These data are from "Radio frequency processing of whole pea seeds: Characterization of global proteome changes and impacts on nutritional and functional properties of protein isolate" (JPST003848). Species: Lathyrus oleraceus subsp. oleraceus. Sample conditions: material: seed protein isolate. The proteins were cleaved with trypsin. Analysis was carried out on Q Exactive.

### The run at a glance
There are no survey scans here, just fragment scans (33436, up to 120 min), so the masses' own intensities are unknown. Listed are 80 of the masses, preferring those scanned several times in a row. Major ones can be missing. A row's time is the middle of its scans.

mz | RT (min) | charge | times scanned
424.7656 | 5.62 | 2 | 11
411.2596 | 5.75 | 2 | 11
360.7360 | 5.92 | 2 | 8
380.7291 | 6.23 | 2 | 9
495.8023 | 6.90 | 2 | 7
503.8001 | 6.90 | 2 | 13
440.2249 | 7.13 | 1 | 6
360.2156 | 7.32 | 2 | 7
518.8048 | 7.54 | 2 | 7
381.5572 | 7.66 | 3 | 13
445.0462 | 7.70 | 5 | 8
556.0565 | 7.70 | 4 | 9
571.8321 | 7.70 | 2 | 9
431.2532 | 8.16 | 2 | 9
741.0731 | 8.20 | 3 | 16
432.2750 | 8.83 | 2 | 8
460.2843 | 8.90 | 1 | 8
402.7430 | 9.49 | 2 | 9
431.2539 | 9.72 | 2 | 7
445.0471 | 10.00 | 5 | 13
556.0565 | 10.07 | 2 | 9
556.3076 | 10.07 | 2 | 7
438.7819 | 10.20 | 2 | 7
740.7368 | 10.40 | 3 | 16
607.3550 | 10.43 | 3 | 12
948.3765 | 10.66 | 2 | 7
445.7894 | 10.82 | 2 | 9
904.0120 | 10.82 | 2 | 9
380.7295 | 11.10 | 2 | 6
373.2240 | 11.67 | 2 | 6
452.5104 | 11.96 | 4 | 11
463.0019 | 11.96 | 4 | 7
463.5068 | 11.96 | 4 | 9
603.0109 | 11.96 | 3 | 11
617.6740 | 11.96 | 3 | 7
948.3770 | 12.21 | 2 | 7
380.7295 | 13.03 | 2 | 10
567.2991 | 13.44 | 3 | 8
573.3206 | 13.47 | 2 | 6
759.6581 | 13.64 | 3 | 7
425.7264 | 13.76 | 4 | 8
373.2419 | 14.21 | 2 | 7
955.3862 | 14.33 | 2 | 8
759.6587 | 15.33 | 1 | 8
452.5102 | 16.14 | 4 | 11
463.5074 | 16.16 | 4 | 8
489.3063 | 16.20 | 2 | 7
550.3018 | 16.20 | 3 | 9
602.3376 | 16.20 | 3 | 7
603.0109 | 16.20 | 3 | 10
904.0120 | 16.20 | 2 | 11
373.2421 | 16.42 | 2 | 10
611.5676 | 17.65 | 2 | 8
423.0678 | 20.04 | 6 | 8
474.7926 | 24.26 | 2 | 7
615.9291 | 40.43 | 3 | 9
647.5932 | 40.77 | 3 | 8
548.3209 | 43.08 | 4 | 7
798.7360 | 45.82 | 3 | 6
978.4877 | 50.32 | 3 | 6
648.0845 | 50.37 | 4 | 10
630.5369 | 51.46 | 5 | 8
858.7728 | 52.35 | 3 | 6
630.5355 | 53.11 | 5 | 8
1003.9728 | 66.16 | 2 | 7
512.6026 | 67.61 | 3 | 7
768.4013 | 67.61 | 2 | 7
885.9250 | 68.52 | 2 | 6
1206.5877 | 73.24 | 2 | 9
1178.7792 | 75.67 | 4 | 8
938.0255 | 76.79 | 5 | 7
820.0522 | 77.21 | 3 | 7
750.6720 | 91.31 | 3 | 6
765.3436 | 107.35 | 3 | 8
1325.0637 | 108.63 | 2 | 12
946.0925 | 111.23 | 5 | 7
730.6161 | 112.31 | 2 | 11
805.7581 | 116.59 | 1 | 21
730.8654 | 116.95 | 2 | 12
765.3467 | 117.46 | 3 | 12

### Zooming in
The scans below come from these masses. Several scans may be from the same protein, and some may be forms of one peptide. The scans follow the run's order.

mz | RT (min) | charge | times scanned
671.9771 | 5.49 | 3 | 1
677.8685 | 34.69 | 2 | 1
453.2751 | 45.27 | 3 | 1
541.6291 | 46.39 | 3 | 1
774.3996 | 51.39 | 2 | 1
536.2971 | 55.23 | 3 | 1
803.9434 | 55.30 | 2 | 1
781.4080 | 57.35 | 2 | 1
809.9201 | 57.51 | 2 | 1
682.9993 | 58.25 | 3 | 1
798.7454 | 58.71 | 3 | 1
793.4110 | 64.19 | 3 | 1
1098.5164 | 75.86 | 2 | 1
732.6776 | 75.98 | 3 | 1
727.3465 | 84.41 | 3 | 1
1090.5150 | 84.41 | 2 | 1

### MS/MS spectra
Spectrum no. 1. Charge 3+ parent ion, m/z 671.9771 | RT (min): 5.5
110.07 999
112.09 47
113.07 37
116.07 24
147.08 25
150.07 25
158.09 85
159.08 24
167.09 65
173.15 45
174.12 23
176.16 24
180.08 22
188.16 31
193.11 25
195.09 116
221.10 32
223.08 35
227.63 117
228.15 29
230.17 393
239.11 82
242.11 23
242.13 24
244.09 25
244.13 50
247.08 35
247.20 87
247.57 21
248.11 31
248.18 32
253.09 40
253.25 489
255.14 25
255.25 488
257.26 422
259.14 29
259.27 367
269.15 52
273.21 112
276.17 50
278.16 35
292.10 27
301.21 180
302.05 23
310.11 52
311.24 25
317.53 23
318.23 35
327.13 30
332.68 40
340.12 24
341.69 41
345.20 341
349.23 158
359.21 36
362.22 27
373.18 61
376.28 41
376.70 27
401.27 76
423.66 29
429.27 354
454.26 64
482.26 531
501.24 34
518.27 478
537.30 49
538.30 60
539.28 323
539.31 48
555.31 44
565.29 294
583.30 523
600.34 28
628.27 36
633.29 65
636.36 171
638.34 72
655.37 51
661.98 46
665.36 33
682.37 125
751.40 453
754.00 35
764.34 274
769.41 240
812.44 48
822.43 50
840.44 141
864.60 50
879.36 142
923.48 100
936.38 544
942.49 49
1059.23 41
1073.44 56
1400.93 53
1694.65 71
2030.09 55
Candidates:
1) (+229.16)-DHTVSATHGDMDQNTR (confidence 90%)
Protein: RNA helicase (KIW84_013648, Q8H1A5)
Peak assignments:
110.07,imm. H
112.09,imm. R-NH3
158.09,y1-NH3+
159.08,int. SA
167.09,int. HG-CO
195.09,int. HG
221.10,int. HT-H2O
230.17,intact tag
239.11,int. HT
244.09,int. DQ
247.08,int. DM
259.14,y2-NH3+
276.17,y2+
310.11,int. HGD
332.68,b4-H2O++
341.69,b4++
345.20,b1+
373.18,y3-NH3+
454.26,a2+
482.26,b2+
501.24,y4-NH3+
518.27,y4+
555.31,a3+
565.29,b3-H2O+
583.30,b3+
633.29,y5+
682.37,b4+
751.40,b5-H2O+
764.34,y6+
769.41,b5+
812.44,a6+
822.43,b6-H2O+
840.44,b6+
879.36,y7+
923.48,b7-H2O+
936.38,y8+
1073.44,y9+

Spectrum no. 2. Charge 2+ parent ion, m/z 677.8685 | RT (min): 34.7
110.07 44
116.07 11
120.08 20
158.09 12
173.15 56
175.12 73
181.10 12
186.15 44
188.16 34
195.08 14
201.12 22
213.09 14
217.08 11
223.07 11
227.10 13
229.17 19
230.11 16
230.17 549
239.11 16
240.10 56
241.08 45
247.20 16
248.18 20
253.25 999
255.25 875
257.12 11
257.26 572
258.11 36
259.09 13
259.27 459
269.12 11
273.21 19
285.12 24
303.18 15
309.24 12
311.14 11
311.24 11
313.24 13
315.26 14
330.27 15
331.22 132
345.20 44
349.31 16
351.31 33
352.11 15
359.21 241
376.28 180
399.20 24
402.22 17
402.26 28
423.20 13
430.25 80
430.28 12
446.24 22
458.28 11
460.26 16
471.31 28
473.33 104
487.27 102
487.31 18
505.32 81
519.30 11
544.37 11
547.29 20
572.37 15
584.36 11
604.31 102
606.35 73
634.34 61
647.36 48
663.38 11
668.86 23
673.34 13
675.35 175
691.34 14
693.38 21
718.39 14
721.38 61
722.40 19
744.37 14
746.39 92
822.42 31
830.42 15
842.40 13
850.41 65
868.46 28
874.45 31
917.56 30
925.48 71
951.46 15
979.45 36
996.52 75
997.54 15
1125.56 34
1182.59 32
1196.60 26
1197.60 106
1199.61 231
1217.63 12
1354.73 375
Candidates:
1) (+229.16)-EAGFSEEK(+229.16) (confidence 99%)
Protein: Ketol-acid reductoisomerase, chloroplastic (PGAAIR, O82043)
Peak assignments:
120.08,imm. F
230.17,intact tag
331.22,a1+
359.21,b1+
376.28,y1+
402.26,a2+
430.25,b2+
487.27,b3+
487.31,y2-H2O+
505.32,y2+
606.35,a4+
634.34,b4+
668.86,prec-H2O++
822.42,a6+
850.41,b6+
868.46,y5+
925.48,y6+
951.46,a7+
979.45,b7+
996.52,y7+
1354.73,prec+

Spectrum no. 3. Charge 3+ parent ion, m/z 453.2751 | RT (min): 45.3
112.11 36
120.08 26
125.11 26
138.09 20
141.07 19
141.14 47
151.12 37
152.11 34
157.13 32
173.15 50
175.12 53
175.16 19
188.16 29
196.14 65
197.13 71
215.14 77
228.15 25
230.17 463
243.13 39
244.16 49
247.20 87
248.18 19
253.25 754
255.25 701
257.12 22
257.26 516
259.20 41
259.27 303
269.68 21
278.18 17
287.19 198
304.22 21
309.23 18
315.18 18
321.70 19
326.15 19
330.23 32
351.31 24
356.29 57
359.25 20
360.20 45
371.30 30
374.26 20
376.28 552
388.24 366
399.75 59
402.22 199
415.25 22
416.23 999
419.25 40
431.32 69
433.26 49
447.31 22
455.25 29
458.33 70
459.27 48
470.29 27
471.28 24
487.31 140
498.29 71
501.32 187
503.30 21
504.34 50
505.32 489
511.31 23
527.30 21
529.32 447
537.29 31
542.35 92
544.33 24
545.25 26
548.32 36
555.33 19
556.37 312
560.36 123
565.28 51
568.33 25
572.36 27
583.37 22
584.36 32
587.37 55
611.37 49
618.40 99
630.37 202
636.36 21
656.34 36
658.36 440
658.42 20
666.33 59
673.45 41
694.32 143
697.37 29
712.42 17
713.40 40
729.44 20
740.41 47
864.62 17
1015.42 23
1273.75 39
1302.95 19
Candidates:
1) (+229.16)-GPGVAELEK(+229.16) (confidence 90%)
Protein: Uncharacterized protein (KIW84_015350, A0A9D5BQJ8)
Peak assignments:
230.17,intact tag
244.16,y2-H2O++
259.20,a1+
287.19,b1+
359.25,y1-NH3+
376.28,y1+
487.31,y2-H2O+
505.32,y2+
583.37,a5+
611.37,b5+
618.40,y3+
712.42,a6+
729.44,y4-H2O+
740.41,b6+

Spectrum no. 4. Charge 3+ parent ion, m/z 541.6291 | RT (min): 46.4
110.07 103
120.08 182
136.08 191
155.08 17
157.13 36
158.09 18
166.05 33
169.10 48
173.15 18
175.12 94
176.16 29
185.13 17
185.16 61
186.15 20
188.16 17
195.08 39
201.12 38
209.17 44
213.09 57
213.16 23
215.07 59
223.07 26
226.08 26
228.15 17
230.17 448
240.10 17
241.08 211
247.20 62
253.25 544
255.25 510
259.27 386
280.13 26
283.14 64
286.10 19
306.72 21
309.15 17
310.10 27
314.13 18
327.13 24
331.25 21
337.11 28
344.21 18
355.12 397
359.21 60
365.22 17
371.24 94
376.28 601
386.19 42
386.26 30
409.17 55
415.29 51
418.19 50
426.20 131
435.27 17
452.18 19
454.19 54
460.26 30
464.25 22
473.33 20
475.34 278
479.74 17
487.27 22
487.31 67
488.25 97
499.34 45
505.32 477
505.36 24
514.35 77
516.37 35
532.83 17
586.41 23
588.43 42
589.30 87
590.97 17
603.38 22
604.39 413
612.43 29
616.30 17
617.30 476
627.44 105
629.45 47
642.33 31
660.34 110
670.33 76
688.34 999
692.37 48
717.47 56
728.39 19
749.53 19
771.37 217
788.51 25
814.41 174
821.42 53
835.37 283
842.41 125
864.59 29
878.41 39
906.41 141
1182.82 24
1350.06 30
Candidates:
1) (+229.16)-EEEAM(+15.99)ALVEK(+229.16) (confidence 99%)
Protein: Cytochrome P450 71A1 (KIW84_053466, A0A9D4WSV0)
Peak assignments:
230.17,intact tag
359.21,b1+
376.28,y1+
460.26,a2+
487.31,y2-H2O+
488.25,b2+
505.32,y2+
589.30,a3+
604.39,y3+
617.30,b3+
660.34,a4+
670.33,b4-H2O+
688.34,b4+
717.47,y4+
771.37,b5-CH4SO+
788.51,y5+
835.37,b5+
842.41,b6-CH4SO+
878.41,a6+
906.41,b6+

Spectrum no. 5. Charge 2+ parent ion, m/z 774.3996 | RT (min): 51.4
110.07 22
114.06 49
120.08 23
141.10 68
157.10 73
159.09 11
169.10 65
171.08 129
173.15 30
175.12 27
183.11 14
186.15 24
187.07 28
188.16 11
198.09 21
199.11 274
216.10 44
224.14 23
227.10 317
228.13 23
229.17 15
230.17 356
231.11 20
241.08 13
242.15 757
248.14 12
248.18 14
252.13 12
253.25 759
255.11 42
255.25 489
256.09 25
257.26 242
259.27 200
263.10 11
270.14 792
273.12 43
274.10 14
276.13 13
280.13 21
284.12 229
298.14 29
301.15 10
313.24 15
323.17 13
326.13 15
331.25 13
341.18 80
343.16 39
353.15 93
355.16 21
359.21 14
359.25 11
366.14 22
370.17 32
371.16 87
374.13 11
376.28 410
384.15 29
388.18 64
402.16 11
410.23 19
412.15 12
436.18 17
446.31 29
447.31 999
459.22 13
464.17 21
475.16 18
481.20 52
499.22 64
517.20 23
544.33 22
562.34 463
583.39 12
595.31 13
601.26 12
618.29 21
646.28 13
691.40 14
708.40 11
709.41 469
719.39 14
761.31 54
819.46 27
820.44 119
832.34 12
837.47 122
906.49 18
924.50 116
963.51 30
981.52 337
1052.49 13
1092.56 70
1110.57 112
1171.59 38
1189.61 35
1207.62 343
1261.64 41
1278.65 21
Candidates:
1) (+42.01)-AGVAPEGSQFDAK(+229.16) (confidence 99%)
Protein: RNA helicase (KIW84_013648, Q8H1A5)
Peak assignments:
114.06,b1+
120.08,imm. F
141.10,int. AP-CO
157.10,int. GV
169.10,int. AP
171.08,b2+
187.07,int. EG
198.09,int. SQ-H2O
199.11,int. PE-CO
216.10,int. SQ
227.10,int. PE
228.13,int. GVA
230.17,intact tag
242.15,a3+
248.14,int. QF-CO
252.13,b3-H2O+
255.11,int. GSQ-H2O
256.09,int. EGS-H2O
263.10,int. FD
270.14,b3+
273.12,int. GSQ
274.10,int. EGS
276.13,int. QF
280.13,int. APE-H2O
284.12,int. PEG
298.14,int. APE
323.17,b4-H2O+
341.18,b4+
355.16,int. APEG
359.25,y1-NH3+
371.16,int. PEGS
376.28,y1+
402.16,int. EGSQ
447.31,y2+
499.22,int. PEGSQ
544.33,y3-H2O+
562.34,y3+
595.31,y9-H2O++
646.28,int. PEGSQF
691.40,y4-H2O+
709.41,y4+
819.46,y5-H2O+
820.44,y5-NH3+
837.47,y5+
906.49,y6-H2O+
924.50,y6+
963.51,y7-H2O+
981.52,y7+
1092.56,y8-H2O+
1110.57,y8+
1189.61,y9-H2O+
1207.62,y9+
1278.65,y10+

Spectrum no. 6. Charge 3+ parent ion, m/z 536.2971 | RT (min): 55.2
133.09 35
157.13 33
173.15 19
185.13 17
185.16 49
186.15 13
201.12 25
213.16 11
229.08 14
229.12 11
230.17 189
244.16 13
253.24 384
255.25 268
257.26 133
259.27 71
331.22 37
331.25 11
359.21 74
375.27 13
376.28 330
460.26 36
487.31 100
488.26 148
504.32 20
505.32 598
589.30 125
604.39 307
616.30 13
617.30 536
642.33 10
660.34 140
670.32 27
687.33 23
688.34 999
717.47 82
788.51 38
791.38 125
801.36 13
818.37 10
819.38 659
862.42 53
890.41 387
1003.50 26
Against scan 4, the neutral mass is about 16.00 Da lighter. Shared peaks include that scan's b2+, b3+, b4+, y1+, y2+, y3+, y4+ and y5+. Moved by the same mass: that scan's b5+ to 819.38, b6+ to 890.41.
Candidates:
1) (+229.16)-EEEAMALVEK(+229.16) (confidence 99%)
Protein: Cytochrome P450 71A1 (KIW84_053466, A0A9D4WSV0)
Peak assignments:
157.13,int. AL-CO
185.13,int. AL
185.16,int. LV-CO
201.12,int. VE-CO
213.16,int. LV
229.12,int. VE
230.17,intact tag
244.16,y2-H2O++
331.22,a1+
359.21,b1+
376.28,y1+
460.26,a2+
487.31,y2-H2O+
488.26,b2+
505.32,y2+
589.30,a3+
604.39,y3+
617.30,b3+
660.34,a4+
670.32,b4-H2O+
688.34,b4+
717.47,y4+
788.51,y5+
791.38,a5+
801.36,b5-H2O+
819.38,b5+
862.42,a6+
890.41,b6+
1003.50,b7+

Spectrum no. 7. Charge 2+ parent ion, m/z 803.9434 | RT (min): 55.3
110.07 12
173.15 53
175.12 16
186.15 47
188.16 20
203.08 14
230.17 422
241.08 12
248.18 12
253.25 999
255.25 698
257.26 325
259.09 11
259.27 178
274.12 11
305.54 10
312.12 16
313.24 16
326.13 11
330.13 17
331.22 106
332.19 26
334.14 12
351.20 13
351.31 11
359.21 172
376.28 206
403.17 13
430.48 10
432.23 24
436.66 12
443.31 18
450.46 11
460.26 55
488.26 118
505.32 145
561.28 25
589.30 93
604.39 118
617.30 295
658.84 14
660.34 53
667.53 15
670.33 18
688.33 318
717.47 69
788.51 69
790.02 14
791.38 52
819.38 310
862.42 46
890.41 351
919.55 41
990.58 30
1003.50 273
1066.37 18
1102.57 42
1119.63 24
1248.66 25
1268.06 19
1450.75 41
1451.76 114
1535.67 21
The same neutral mass as scan 6, at another charge and at about the same time. Shared peaks include scan 6's b5+, b6+, b7+, y1+, y2+, y3+, y4+ and y5+.
Candidates:
1) (+229.16)-EEEAMALVEK(+229.16) (confidence 99%)
Protein: Cytochrome P450 71A1 (KIW84_053466, A0A9D4WSV0)
Peak assignments:
203.08,int. AM
230.17,intact tag
241.08,int. EE-H2O
259.09,int. EE
274.12,int. AMA
312.12,int. EEA-H2O
330.13,int. EEA
331.22,a1+
359.21,b1+
376.28,y1+
403.17,int. EAMA
460.26,a2+
488.26,b2+
505.32,y2+
589.30,a3+
604.39,y3+
617.30,b3+
660.34,a4+
670.33,b4-H2O+
688.33,b4+
717.47,y4+
788.51,y5+
791.38,a5+
819.38,b5+
862.42,a6+
890.41,b6+
919.55,y6+
990.58,y7+
1003.50,b7+
1102.57,b8+
1119.63,y8+
1248.66,y9+

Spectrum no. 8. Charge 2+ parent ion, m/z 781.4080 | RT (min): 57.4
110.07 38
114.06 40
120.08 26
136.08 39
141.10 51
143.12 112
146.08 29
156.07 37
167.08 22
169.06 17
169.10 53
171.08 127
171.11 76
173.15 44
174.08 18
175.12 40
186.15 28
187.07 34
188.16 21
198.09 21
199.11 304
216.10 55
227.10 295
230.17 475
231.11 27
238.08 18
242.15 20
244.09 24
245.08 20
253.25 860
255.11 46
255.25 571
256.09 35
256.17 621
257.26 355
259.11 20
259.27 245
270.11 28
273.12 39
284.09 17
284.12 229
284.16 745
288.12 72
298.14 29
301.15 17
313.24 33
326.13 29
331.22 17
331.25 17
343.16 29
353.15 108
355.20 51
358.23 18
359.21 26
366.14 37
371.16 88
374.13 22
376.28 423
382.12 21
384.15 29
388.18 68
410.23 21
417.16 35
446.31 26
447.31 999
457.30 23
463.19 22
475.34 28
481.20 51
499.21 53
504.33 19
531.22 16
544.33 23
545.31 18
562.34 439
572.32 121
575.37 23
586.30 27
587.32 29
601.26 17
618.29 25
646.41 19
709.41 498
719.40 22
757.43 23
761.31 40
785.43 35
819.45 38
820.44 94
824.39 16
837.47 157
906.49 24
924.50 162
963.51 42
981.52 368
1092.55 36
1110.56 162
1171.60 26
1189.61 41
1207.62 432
Candidates:
1) (+42.01)-AGLAPEGSQFDAK(+229.16) (confidence 99%)
Protein: a variant or close relative of RNA helicase (KIW84_013648, Q8H1A5)
Peak assignments:
114.06,b1+
120.08,imm. F
141.10,int. AP-CO
143.12,int. GL-CO
169.06,int. EG-H2O
169.10,int. AP
171.08,b2+
171.11,int. GL
187.07,int. EG
198.09,int. SQ-H2O
199.11,int. PE-CO
216.10,int. SQ
227.10,int. PE
230.17,intact tag
242.15,int. GLA
255.11,int. GSQ-H2O
256.17,a3+
273.12,int. GSQ
284.12,int. PEG
284.16,b3+
298.14,int. APE
355.20,b4+
371.16,int. PEGS
376.28,y1+
447.31,y2+
499.21,int. PEGSQ
544.33,y3-H2O+
545.31,y3-NH3+
562.34,y3+
709.41,y4+
819.45,y5-H2O+
820.44,y5-NH3+
837.47,y5+
906.49,y6-H2O+
924.50,y6+
963.51,y7-H2O+
981.52,y7+
1092.55,y8-H2O+
1110.56,y8+
1189.61,y9-H2O+
1207.62,y9+

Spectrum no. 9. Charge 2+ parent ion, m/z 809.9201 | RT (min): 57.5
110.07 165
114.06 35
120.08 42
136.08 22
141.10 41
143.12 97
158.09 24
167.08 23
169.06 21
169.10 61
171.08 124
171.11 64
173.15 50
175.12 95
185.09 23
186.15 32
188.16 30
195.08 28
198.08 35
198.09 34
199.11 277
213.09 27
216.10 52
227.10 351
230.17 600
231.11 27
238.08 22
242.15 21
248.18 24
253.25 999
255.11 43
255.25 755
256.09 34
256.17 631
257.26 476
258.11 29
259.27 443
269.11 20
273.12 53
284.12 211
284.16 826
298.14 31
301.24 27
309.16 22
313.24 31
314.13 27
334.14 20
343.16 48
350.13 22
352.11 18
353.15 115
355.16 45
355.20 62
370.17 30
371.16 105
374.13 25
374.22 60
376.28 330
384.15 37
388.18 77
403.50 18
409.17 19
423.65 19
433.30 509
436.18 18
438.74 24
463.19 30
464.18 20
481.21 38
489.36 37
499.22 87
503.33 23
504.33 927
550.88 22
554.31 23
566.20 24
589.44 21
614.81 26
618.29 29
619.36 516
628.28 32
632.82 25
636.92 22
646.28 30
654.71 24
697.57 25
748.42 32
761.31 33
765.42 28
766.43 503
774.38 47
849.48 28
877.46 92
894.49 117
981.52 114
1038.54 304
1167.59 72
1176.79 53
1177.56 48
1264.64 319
Candidates:
1) (+42.01)-AGLAPEGSQFDAGK(+229.16) (confidence 99%)
Protein: a variant or close relative of RNA helicase (KIW84_013648, Q8H1A5)
Peak assignments:
114.06,b1+
120.08,imm. F
141.10,int. AP-CO
143.12,int. GL-CO
169.10,int. AP
171.08,b2+
171.11,int. GL
198.09,int. SQ-H2O
199.11,int. PE-CO
216.10,int. SQ
227.10,int. PE
230.17,intact tag
242.15,int. GLA
255.11,int. GSQ-H2O
256.17,a3+
273.12,int. GSQ
284.12,int. PEG
284.16,b3+
298.14,int. APE
334.14,int. FDA
355.16,int. APEG
355.20,b4+
371.16,int. PEGS
376.28,y1+
433.30,y2+
499.22,int. PEGSQ
504.33,y3+
619.36,y4+
632.82,y10++
646.28,int. PEGSQF
748.42,y5-H2O+
766.43,y5+
877.46,y6-NH3+
894.49,y6+
981.52,y7+
1038.54,y8+
1167.59,y9+
1264.64,y10+

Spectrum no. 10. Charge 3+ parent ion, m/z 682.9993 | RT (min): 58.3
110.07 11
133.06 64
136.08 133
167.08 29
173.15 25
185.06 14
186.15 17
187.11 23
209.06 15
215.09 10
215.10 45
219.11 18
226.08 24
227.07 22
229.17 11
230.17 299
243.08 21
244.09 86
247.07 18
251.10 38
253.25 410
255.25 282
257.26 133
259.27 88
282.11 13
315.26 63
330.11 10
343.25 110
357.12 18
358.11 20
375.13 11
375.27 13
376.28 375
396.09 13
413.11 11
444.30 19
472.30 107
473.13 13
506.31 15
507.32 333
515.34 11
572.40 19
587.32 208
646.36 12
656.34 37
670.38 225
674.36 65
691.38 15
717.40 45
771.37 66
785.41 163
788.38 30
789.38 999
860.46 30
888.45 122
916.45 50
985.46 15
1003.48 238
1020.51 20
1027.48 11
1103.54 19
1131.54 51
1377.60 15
Candidates:
1) (+229.16)-IEDSDVDQMDYMK(+229.16) (confidence 99%)
Protein: Cytochrome P450 71A1 (KIW84_053466, A0A9D4WSV0)
Peak assignments:
136.08,imm. Y
187.11,int. DV-CO
215.10,int. DV
230.17,intact tag
244.09,int. DQ
247.07,int. MD
315.26,a1+
343.25,b1+
375.13,int. DQM
376.28,y1+
444.30,a2+
472.30,b2+
507.32,y2+
587.32,b3+
646.36,a4+
656.34,b4-H2O+
670.38,y3+
674.36,b4+
771.37,b5-H2O+
785.41,y4+
789.38,b5+
860.46,a6+
888.45,b6+
916.45,y5+
985.46,b7-H2O+
1003.48,b7+
1027.48,y6-NH3+
1103.54,a8+
1131.54,b8+
1377.60,b10+

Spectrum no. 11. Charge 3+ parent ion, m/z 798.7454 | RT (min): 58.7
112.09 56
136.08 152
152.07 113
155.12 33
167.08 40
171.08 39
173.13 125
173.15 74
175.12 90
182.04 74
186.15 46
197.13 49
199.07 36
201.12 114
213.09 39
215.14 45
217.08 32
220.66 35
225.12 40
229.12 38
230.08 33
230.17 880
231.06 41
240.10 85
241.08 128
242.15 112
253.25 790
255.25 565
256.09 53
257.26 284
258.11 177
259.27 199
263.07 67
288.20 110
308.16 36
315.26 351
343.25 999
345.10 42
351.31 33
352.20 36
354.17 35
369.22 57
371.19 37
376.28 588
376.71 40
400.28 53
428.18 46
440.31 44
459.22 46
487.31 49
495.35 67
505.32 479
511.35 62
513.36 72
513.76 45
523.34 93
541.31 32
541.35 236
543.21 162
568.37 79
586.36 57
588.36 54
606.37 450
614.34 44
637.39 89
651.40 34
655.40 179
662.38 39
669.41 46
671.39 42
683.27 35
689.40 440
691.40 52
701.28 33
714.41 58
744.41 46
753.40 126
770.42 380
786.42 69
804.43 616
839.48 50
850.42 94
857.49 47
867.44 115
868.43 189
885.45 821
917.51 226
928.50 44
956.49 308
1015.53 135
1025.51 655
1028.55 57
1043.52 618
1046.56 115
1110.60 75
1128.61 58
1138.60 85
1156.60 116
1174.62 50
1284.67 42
Candidates:
1) (+229.16)-LPTNDDASLQEIDM(+15.99)TEK(+229.16) (confidence 99%)
Protein: Cytochrome P450 71A1 (KIW84_053466, A0A9D4WSV0)
Peak assignments:
173.13,int. SL-CO
201.12,int. SL
229.12,int. ID
230.08,int. ND
230.17,intact tag
231.06,int. DD
240.10,int. QE-H2O
242.15,int. LQ
258.11,int. QE
263.07,int. DM(+15.99)
315.26,a1+
343.25,b1+
345.10,int. NDD
371.19,int. LQE
376.28,y1+
428.18,int. PTND
440.31,b2+
487.31,y2-H2O+
505.32,y2+
513.36,a3+
523.34,b3-H2O+
541.35,b3+
543.21,int. PTNDD
588.36,y3-H2O+
606.37,y3+
637.39,b4-H2O+
655.40,b4+
689.40,y4-CH4SO+
753.40,y4+
770.42,b5+
804.43,y5-CH4SO+
850.42,y5-H2O+
867.44,b6-H2O+
868.43,y5+
885.45,b6+
917.51,y6-CH4SO+
928.50,a7+
956.49,b7+
1015.53,a8+
1025.51,b8-H2O+
1043.52,b8+
1046.56,y7-CH4SO+
1128.61,a9+
1138.60,b9-H2O+
1156.60,b9+
1174.62,y8-CH4SO+
1284.67,b10+
Probable co-eluting peptide: (+229.16)-GIWQYGDIQSDDEDTAPPR [z=3] - y1+ 175.12, y3+ 369.22, b2+ 400.28, y5+ 541.31, b3+ 586.36, b4+ 714.41

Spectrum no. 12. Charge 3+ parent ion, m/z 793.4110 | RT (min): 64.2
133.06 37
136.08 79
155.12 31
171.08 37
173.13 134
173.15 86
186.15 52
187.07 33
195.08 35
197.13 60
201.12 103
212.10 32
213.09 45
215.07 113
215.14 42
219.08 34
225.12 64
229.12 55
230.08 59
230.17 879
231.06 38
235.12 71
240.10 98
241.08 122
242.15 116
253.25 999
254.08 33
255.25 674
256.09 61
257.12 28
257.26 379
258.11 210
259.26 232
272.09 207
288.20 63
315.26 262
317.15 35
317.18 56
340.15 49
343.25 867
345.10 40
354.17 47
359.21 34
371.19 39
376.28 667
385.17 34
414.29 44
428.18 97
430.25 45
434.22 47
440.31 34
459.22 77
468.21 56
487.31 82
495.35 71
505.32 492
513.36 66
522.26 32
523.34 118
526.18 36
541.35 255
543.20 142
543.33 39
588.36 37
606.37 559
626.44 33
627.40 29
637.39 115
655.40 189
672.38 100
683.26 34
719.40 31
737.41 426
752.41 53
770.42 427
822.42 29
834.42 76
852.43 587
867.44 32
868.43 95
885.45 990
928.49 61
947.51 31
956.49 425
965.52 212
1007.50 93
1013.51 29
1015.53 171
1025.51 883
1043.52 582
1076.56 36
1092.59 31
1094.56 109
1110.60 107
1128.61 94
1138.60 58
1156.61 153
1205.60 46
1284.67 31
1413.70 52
Relative to scan 11, this peptide measures about 16.00 Da lighter. Recurring here: scan 11's b6+, b7+, b8+, b9+, b10+, y1+, y2+ and y3+. Moved by the same mass: scan 11's y4+ to 737.41, y5+ to 852.43.
Candidates:
1) (+229.16)-LPTNDDASLQEIDMTEK(+229.16) (confidence 99%)
Protein: Cytochrome P450 71A1 (KIW84_053466, A0A9D4WSV0)
Peak assignments:
173.13,int. SL-CO
187.07,int. DA
201.12,int. SL
229.12,int. ID
230.08,int. ND
230.17,intact tag
231.06,int. DD
240.10,int. QE-H2O
242.15,int. LQ
258.11,int. QE
315.26,a1+
343.25,b1+
345.10,int. NDD
371.19,int. LQE
376.28,y1+
428.18,int. PTND
440.31,b2+
487.31,y2-H2O+
505.32,y2+
513.36,a3+
523.34,b3-H2O+
541.35,b3+
543.20,int. PTNDD
588.36,y3-H2O+
606.37,y3+
627.40,a4+
637.39,b4-H2O+
655.40,b4+
719.40,y4-H2O+
737.41,y4+
752.41,b5-H2O+
770.42,b5+
834.42,y5-H2O+
852.43,y5+
867.44,b6-H2O+
868.43,b6-NH3+
885.45,b6+
928.49,a7+
947.51,y6-H2O+
956.49,b7+
965.52,y6+
1015.53,a8+
1025.51,b8-H2O+
1043.52,b8+
1076.56,y7-H2O+
1094.56,y7+
1128.61,a9+
1138.60,b9-H2O+
1156.61,b9+
1205.60,y8-NH3+
1284.67,b10+
1413.70,b11+

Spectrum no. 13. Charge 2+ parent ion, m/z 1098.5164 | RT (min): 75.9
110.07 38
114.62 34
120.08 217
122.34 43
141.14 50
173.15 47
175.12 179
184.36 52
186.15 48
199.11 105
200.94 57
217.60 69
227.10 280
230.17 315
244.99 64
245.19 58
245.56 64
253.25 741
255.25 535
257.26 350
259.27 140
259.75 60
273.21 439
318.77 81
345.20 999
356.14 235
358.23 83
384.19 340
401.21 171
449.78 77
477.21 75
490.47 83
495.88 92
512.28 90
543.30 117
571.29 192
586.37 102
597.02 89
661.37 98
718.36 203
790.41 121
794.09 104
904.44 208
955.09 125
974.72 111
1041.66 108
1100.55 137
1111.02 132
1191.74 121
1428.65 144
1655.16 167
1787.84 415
Candidates:
1) (+229.16)-DPEFWEM(+15.99)PEEFLPER (confidence 99%)
Protein: Cytochrome P450 71A1 (KIW84_053466, A0A9D4WSV0)
Peak assignments:
120.08,imm. F
175.12,y1+
230.17,intact tag
345.20,b1+
356.14,int. PEE
384.19,y3-NH3+
401.21,y3+
543.30,a3+
571.29,b3+
661.37,y5+
718.36,b4+
790.41,y6+
904.44,b5+
1787.84,y14-CH4SO+

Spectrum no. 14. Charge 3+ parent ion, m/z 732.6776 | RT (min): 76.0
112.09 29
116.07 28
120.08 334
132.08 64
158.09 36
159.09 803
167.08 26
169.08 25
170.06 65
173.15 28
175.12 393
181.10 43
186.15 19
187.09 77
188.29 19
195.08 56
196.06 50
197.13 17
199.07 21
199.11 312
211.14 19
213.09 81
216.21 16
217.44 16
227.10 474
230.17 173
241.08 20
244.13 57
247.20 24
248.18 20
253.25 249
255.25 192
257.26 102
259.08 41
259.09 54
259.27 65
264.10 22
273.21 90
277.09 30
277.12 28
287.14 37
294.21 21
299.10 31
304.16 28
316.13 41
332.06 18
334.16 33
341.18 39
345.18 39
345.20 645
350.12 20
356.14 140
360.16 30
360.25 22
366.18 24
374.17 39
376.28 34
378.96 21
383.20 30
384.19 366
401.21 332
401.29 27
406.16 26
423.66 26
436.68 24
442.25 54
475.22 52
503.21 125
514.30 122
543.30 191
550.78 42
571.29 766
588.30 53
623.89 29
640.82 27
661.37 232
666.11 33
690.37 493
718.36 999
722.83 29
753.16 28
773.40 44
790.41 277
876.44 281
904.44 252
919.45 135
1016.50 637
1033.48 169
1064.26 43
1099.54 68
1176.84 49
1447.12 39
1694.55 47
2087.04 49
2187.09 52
Same neutral mass as scan 13, in a different charge state and at about the same time. Shared peaks include that scan's b1+, b3+, b4+, b5+, y1+, y3+, y5+ and y6+.
Candidates:
1) (+229.16)-DPEFWEM(+15.99)PEEFLPER (confidence 99%)
Protein: Cytochrome P450 71A1 (KIW84_053466, A0A9D4WSV0)
Peak assignments:
112.09,imm. R-NH3
120.08,imm. F
158.09,y1-NH3+
159.09,imm. W
175.12,y1+
199.11,int. PE-CO
211.14,int. LP
227.10,int. PE
230.17,intact tag
241.08,int. EE-H2O
259.08,int. EM(+15.99)-H2O
259.09,int. EE
277.09,int. EM(+15.99)
277.12,int. EF
287.14,y2-NH3+
304.16,y2+
316.13,int. WE
334.16,int. FW
345.20,b1+
356.14,int. PEE
374.17,int. PEF
383.20,y3-H2O+
384.19,y3-NH3+
401.21,y3+
406.16,int. EEF
442.25,b2+
503.21,int. PEEF
514.30,y4+
543.30,a3+
571.29,b3+
661.37,y5+
690.37,a4+
718.36,b4+
790.41,y6+
876.44,a5+
904.44,b5+
919.45,y7+
1016.50,y8+
1033.48,b6+
1099.54,y9-CH4SO+

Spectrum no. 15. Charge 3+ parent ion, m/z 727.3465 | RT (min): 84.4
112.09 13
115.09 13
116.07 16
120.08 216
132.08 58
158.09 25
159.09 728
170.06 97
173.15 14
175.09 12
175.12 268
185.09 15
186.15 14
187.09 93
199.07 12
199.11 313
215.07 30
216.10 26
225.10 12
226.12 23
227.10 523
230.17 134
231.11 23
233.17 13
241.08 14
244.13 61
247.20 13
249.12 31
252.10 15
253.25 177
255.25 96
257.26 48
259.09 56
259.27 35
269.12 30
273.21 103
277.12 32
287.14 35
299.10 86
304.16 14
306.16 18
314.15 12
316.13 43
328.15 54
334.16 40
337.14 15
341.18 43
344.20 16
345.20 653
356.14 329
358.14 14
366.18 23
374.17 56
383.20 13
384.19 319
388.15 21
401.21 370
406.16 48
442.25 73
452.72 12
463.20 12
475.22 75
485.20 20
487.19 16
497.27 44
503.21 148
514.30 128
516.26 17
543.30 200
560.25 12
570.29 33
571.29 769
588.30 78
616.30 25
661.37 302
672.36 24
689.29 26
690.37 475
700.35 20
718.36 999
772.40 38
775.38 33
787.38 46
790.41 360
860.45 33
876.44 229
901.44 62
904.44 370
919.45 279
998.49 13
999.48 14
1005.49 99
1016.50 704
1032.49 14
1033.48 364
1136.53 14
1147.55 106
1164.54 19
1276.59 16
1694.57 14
Compared with scan 14, this peptide measures about 15.99 Da lighter. The peaks in common include that scan's y1+, y2+, y3+, y4+, y5+, y6+, y7+ and y8+.
Candidates:
1) (+229.16)-DPEFWEMPEEFLPER (confidence 99%)
Protein: Cytochrome P450 71A1 (KIW84_053466, A0A9D4WSV0)
Peak assignments:
112.09,imm. R-NH3
120.08,imm. F
158.09,y1-NH3+
159.09,imm. W
175.12,y1+
199.11,int. PE-CO
227.10,int. PE
230.17,intact tag
241.08,int. EE-H2O
249.12,int. EF-CO
259.09,int. EE
277.12,int. EF
287.14,y2-NH3+
304.16,y2+
306.16,int. FW-CO
316.13,int. WE
334.16,int. FW
345.20,b1+
356.14,int. PEE
358.14,int. EMP
374.17,int. PEF
383.20,y3-H2O+
384.19,y3-NH3+
388.15,int. EEF-H2O
401.21,y3+
406.16,int. EEF
442.25,b2+
463.20,int. EFW
487.19,int. EMPE
497.27,y4-NH3+
503.21,int. PEEF
514.30,y4+
543.30,a3+
560.25,int. PEFW
571.29,b3+
616.30,int. PEEFL
661.37,y5+
689.29,int. PEFWE
690.37,a4+
700.35,b4-H2O+
718.36,b4+
772.40,y6-H2O+
790.41,y6+
876.44,a5+
901.44,y7-H2O+
904.44,b5+
919.45,y7+
998.49,y8-H2O+
999.48,y8-NH3+
1005.49,a6+
1016.50,y8+
1033.48,b6+
1147.55,y9+
1276.59,y10+

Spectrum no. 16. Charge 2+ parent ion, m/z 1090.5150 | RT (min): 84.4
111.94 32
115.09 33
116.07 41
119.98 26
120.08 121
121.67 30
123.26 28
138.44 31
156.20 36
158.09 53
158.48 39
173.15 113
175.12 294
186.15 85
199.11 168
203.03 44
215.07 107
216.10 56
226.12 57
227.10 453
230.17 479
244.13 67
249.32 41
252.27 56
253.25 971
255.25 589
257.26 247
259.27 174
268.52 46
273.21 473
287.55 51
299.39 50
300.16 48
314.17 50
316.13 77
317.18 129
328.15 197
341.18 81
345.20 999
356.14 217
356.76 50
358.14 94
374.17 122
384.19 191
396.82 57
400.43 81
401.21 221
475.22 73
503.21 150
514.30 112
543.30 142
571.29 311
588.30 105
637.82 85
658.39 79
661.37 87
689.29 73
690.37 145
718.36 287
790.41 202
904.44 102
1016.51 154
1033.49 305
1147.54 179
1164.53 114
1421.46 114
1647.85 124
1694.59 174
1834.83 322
Same neutral mass as scan 15, at another charge and at about the same time. Recurring here: that scan's b6+, y1+, y3+, y4+, y5+, y6+, y8+ and y9+.
Candidates:
1) (+229.16)-DPEFWEMPEEFLPER (confidence 99%)
Protein: Cytochrome P450 71A1 (KIW84_053466, A0A9D4WSV0)
Peak assignments:
120.08,imm. F
158.09,y1-NH3+
175.12,y1+
230.17,intact tag
345.20,b1+
356.14,int. PEE
358.14,int. EMP
374.17,int. PEF
384.19,y3-NH3+
401.21,y3+
503.21,int. PEEF
514.30,y4+
543.30,a3+
571.29,b3+
661.37,y5+
689.29,int. PEFWE
690.37,a4+
718.36,b4+
790.41,y6+
904.44,b5+
1016.51,y8+
1033.49,b6+
1147.54,y9+
1164.53,b7+

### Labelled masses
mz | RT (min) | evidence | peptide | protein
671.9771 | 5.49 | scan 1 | (+229.16)-DHTVSATHGDMDQNTR | RNA helicase (Q8H1A5)
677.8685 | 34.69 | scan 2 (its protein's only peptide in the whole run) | (+229.16)-EAGFSEEK(+229.16) | PGAAIR (rests on one peptide)
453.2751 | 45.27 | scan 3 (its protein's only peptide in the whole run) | (+229.16)-GPGVAELEK(+229.16) | Uncharacterized protein (A0A9D5BQJ8) (rests on one peptide)
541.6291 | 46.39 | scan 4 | (+229.16)-EEEAM(+15.99)ALVEK(+229.16) | Cytochrome P450 71A1 (A0A9D4WSV0)
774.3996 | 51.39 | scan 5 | (+42.01)-AGVAPEGSQFDAK(+229.16) | RNA helicase (Q8H1A5)
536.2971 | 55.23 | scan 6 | (+229.16)-EEEAMALVEK(+229.16) | Cytochrome P450 71A1 (A0A9D4WSV0)
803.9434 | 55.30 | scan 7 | (+229.16)-EEEAMALVEK(+229.16) | Cytochrome P450 71A1 (A0A9D4WSV0)
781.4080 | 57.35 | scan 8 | (+42.01)-AGLAPEGSQFDAK(+229.16) | a variant or close relative of RNA helicase (Q8H1A5)
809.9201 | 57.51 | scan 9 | (+42.01)-AGLAPEGSQFDAGK(+229.16) | a variant or close relative of RNA helicase (Q8H1A5)
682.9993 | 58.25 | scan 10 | (+229.16)-IEDSDVDQMDYMK(+229.16) | Cytochrome P450 71A1 (A0A9D4WSV0)
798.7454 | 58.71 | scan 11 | (+229.16)-LPTNDDASLQEIDM(+15.99)TEK(+229.16) | Cytochrome P450 71A1 (A0A9D4WSV0)
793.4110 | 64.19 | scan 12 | (+229.16)-LPTNDDASLQEIDMTEK(+229.16) | Cytochrome P450 71A1 (A0A9D4WSV0)
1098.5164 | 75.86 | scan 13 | (+229.16)-DPEFWEM(+15.99)PEEFLPER | Cytochrome P450 71A1 (A0A9D4WSV0)
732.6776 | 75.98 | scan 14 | (+229.16)-DPEFWEM(+15.99)PEEFLPER | Cytochrome P450 71A1 (A0A9D4WSV0)
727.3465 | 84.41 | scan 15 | (+229.16)-DPEFWEMPEEFLPER | Cytochrome P450 71A1 (A0A9D4WSV0)
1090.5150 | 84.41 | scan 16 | (+229.16)-DPEFWEMPEEFLPER | Cytochrome P450 71A1 (A0A9D4WSV0)

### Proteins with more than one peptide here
- Scans 1, 5, 8 and 9: 4 peptides of RNA helicase (KIW84_013648, Q8H1A5) or of its close relatives.
- Scans 4, 6, 7, 10, 11, 12, 13, 14, 15 and 16: 4 peptides of Cytochrome P450 71A1 (KIW84_053466, A0A9D4WSV0). These scans cover residues 88-97, 279-291, 339-353 and 403-419 of its 442 residues.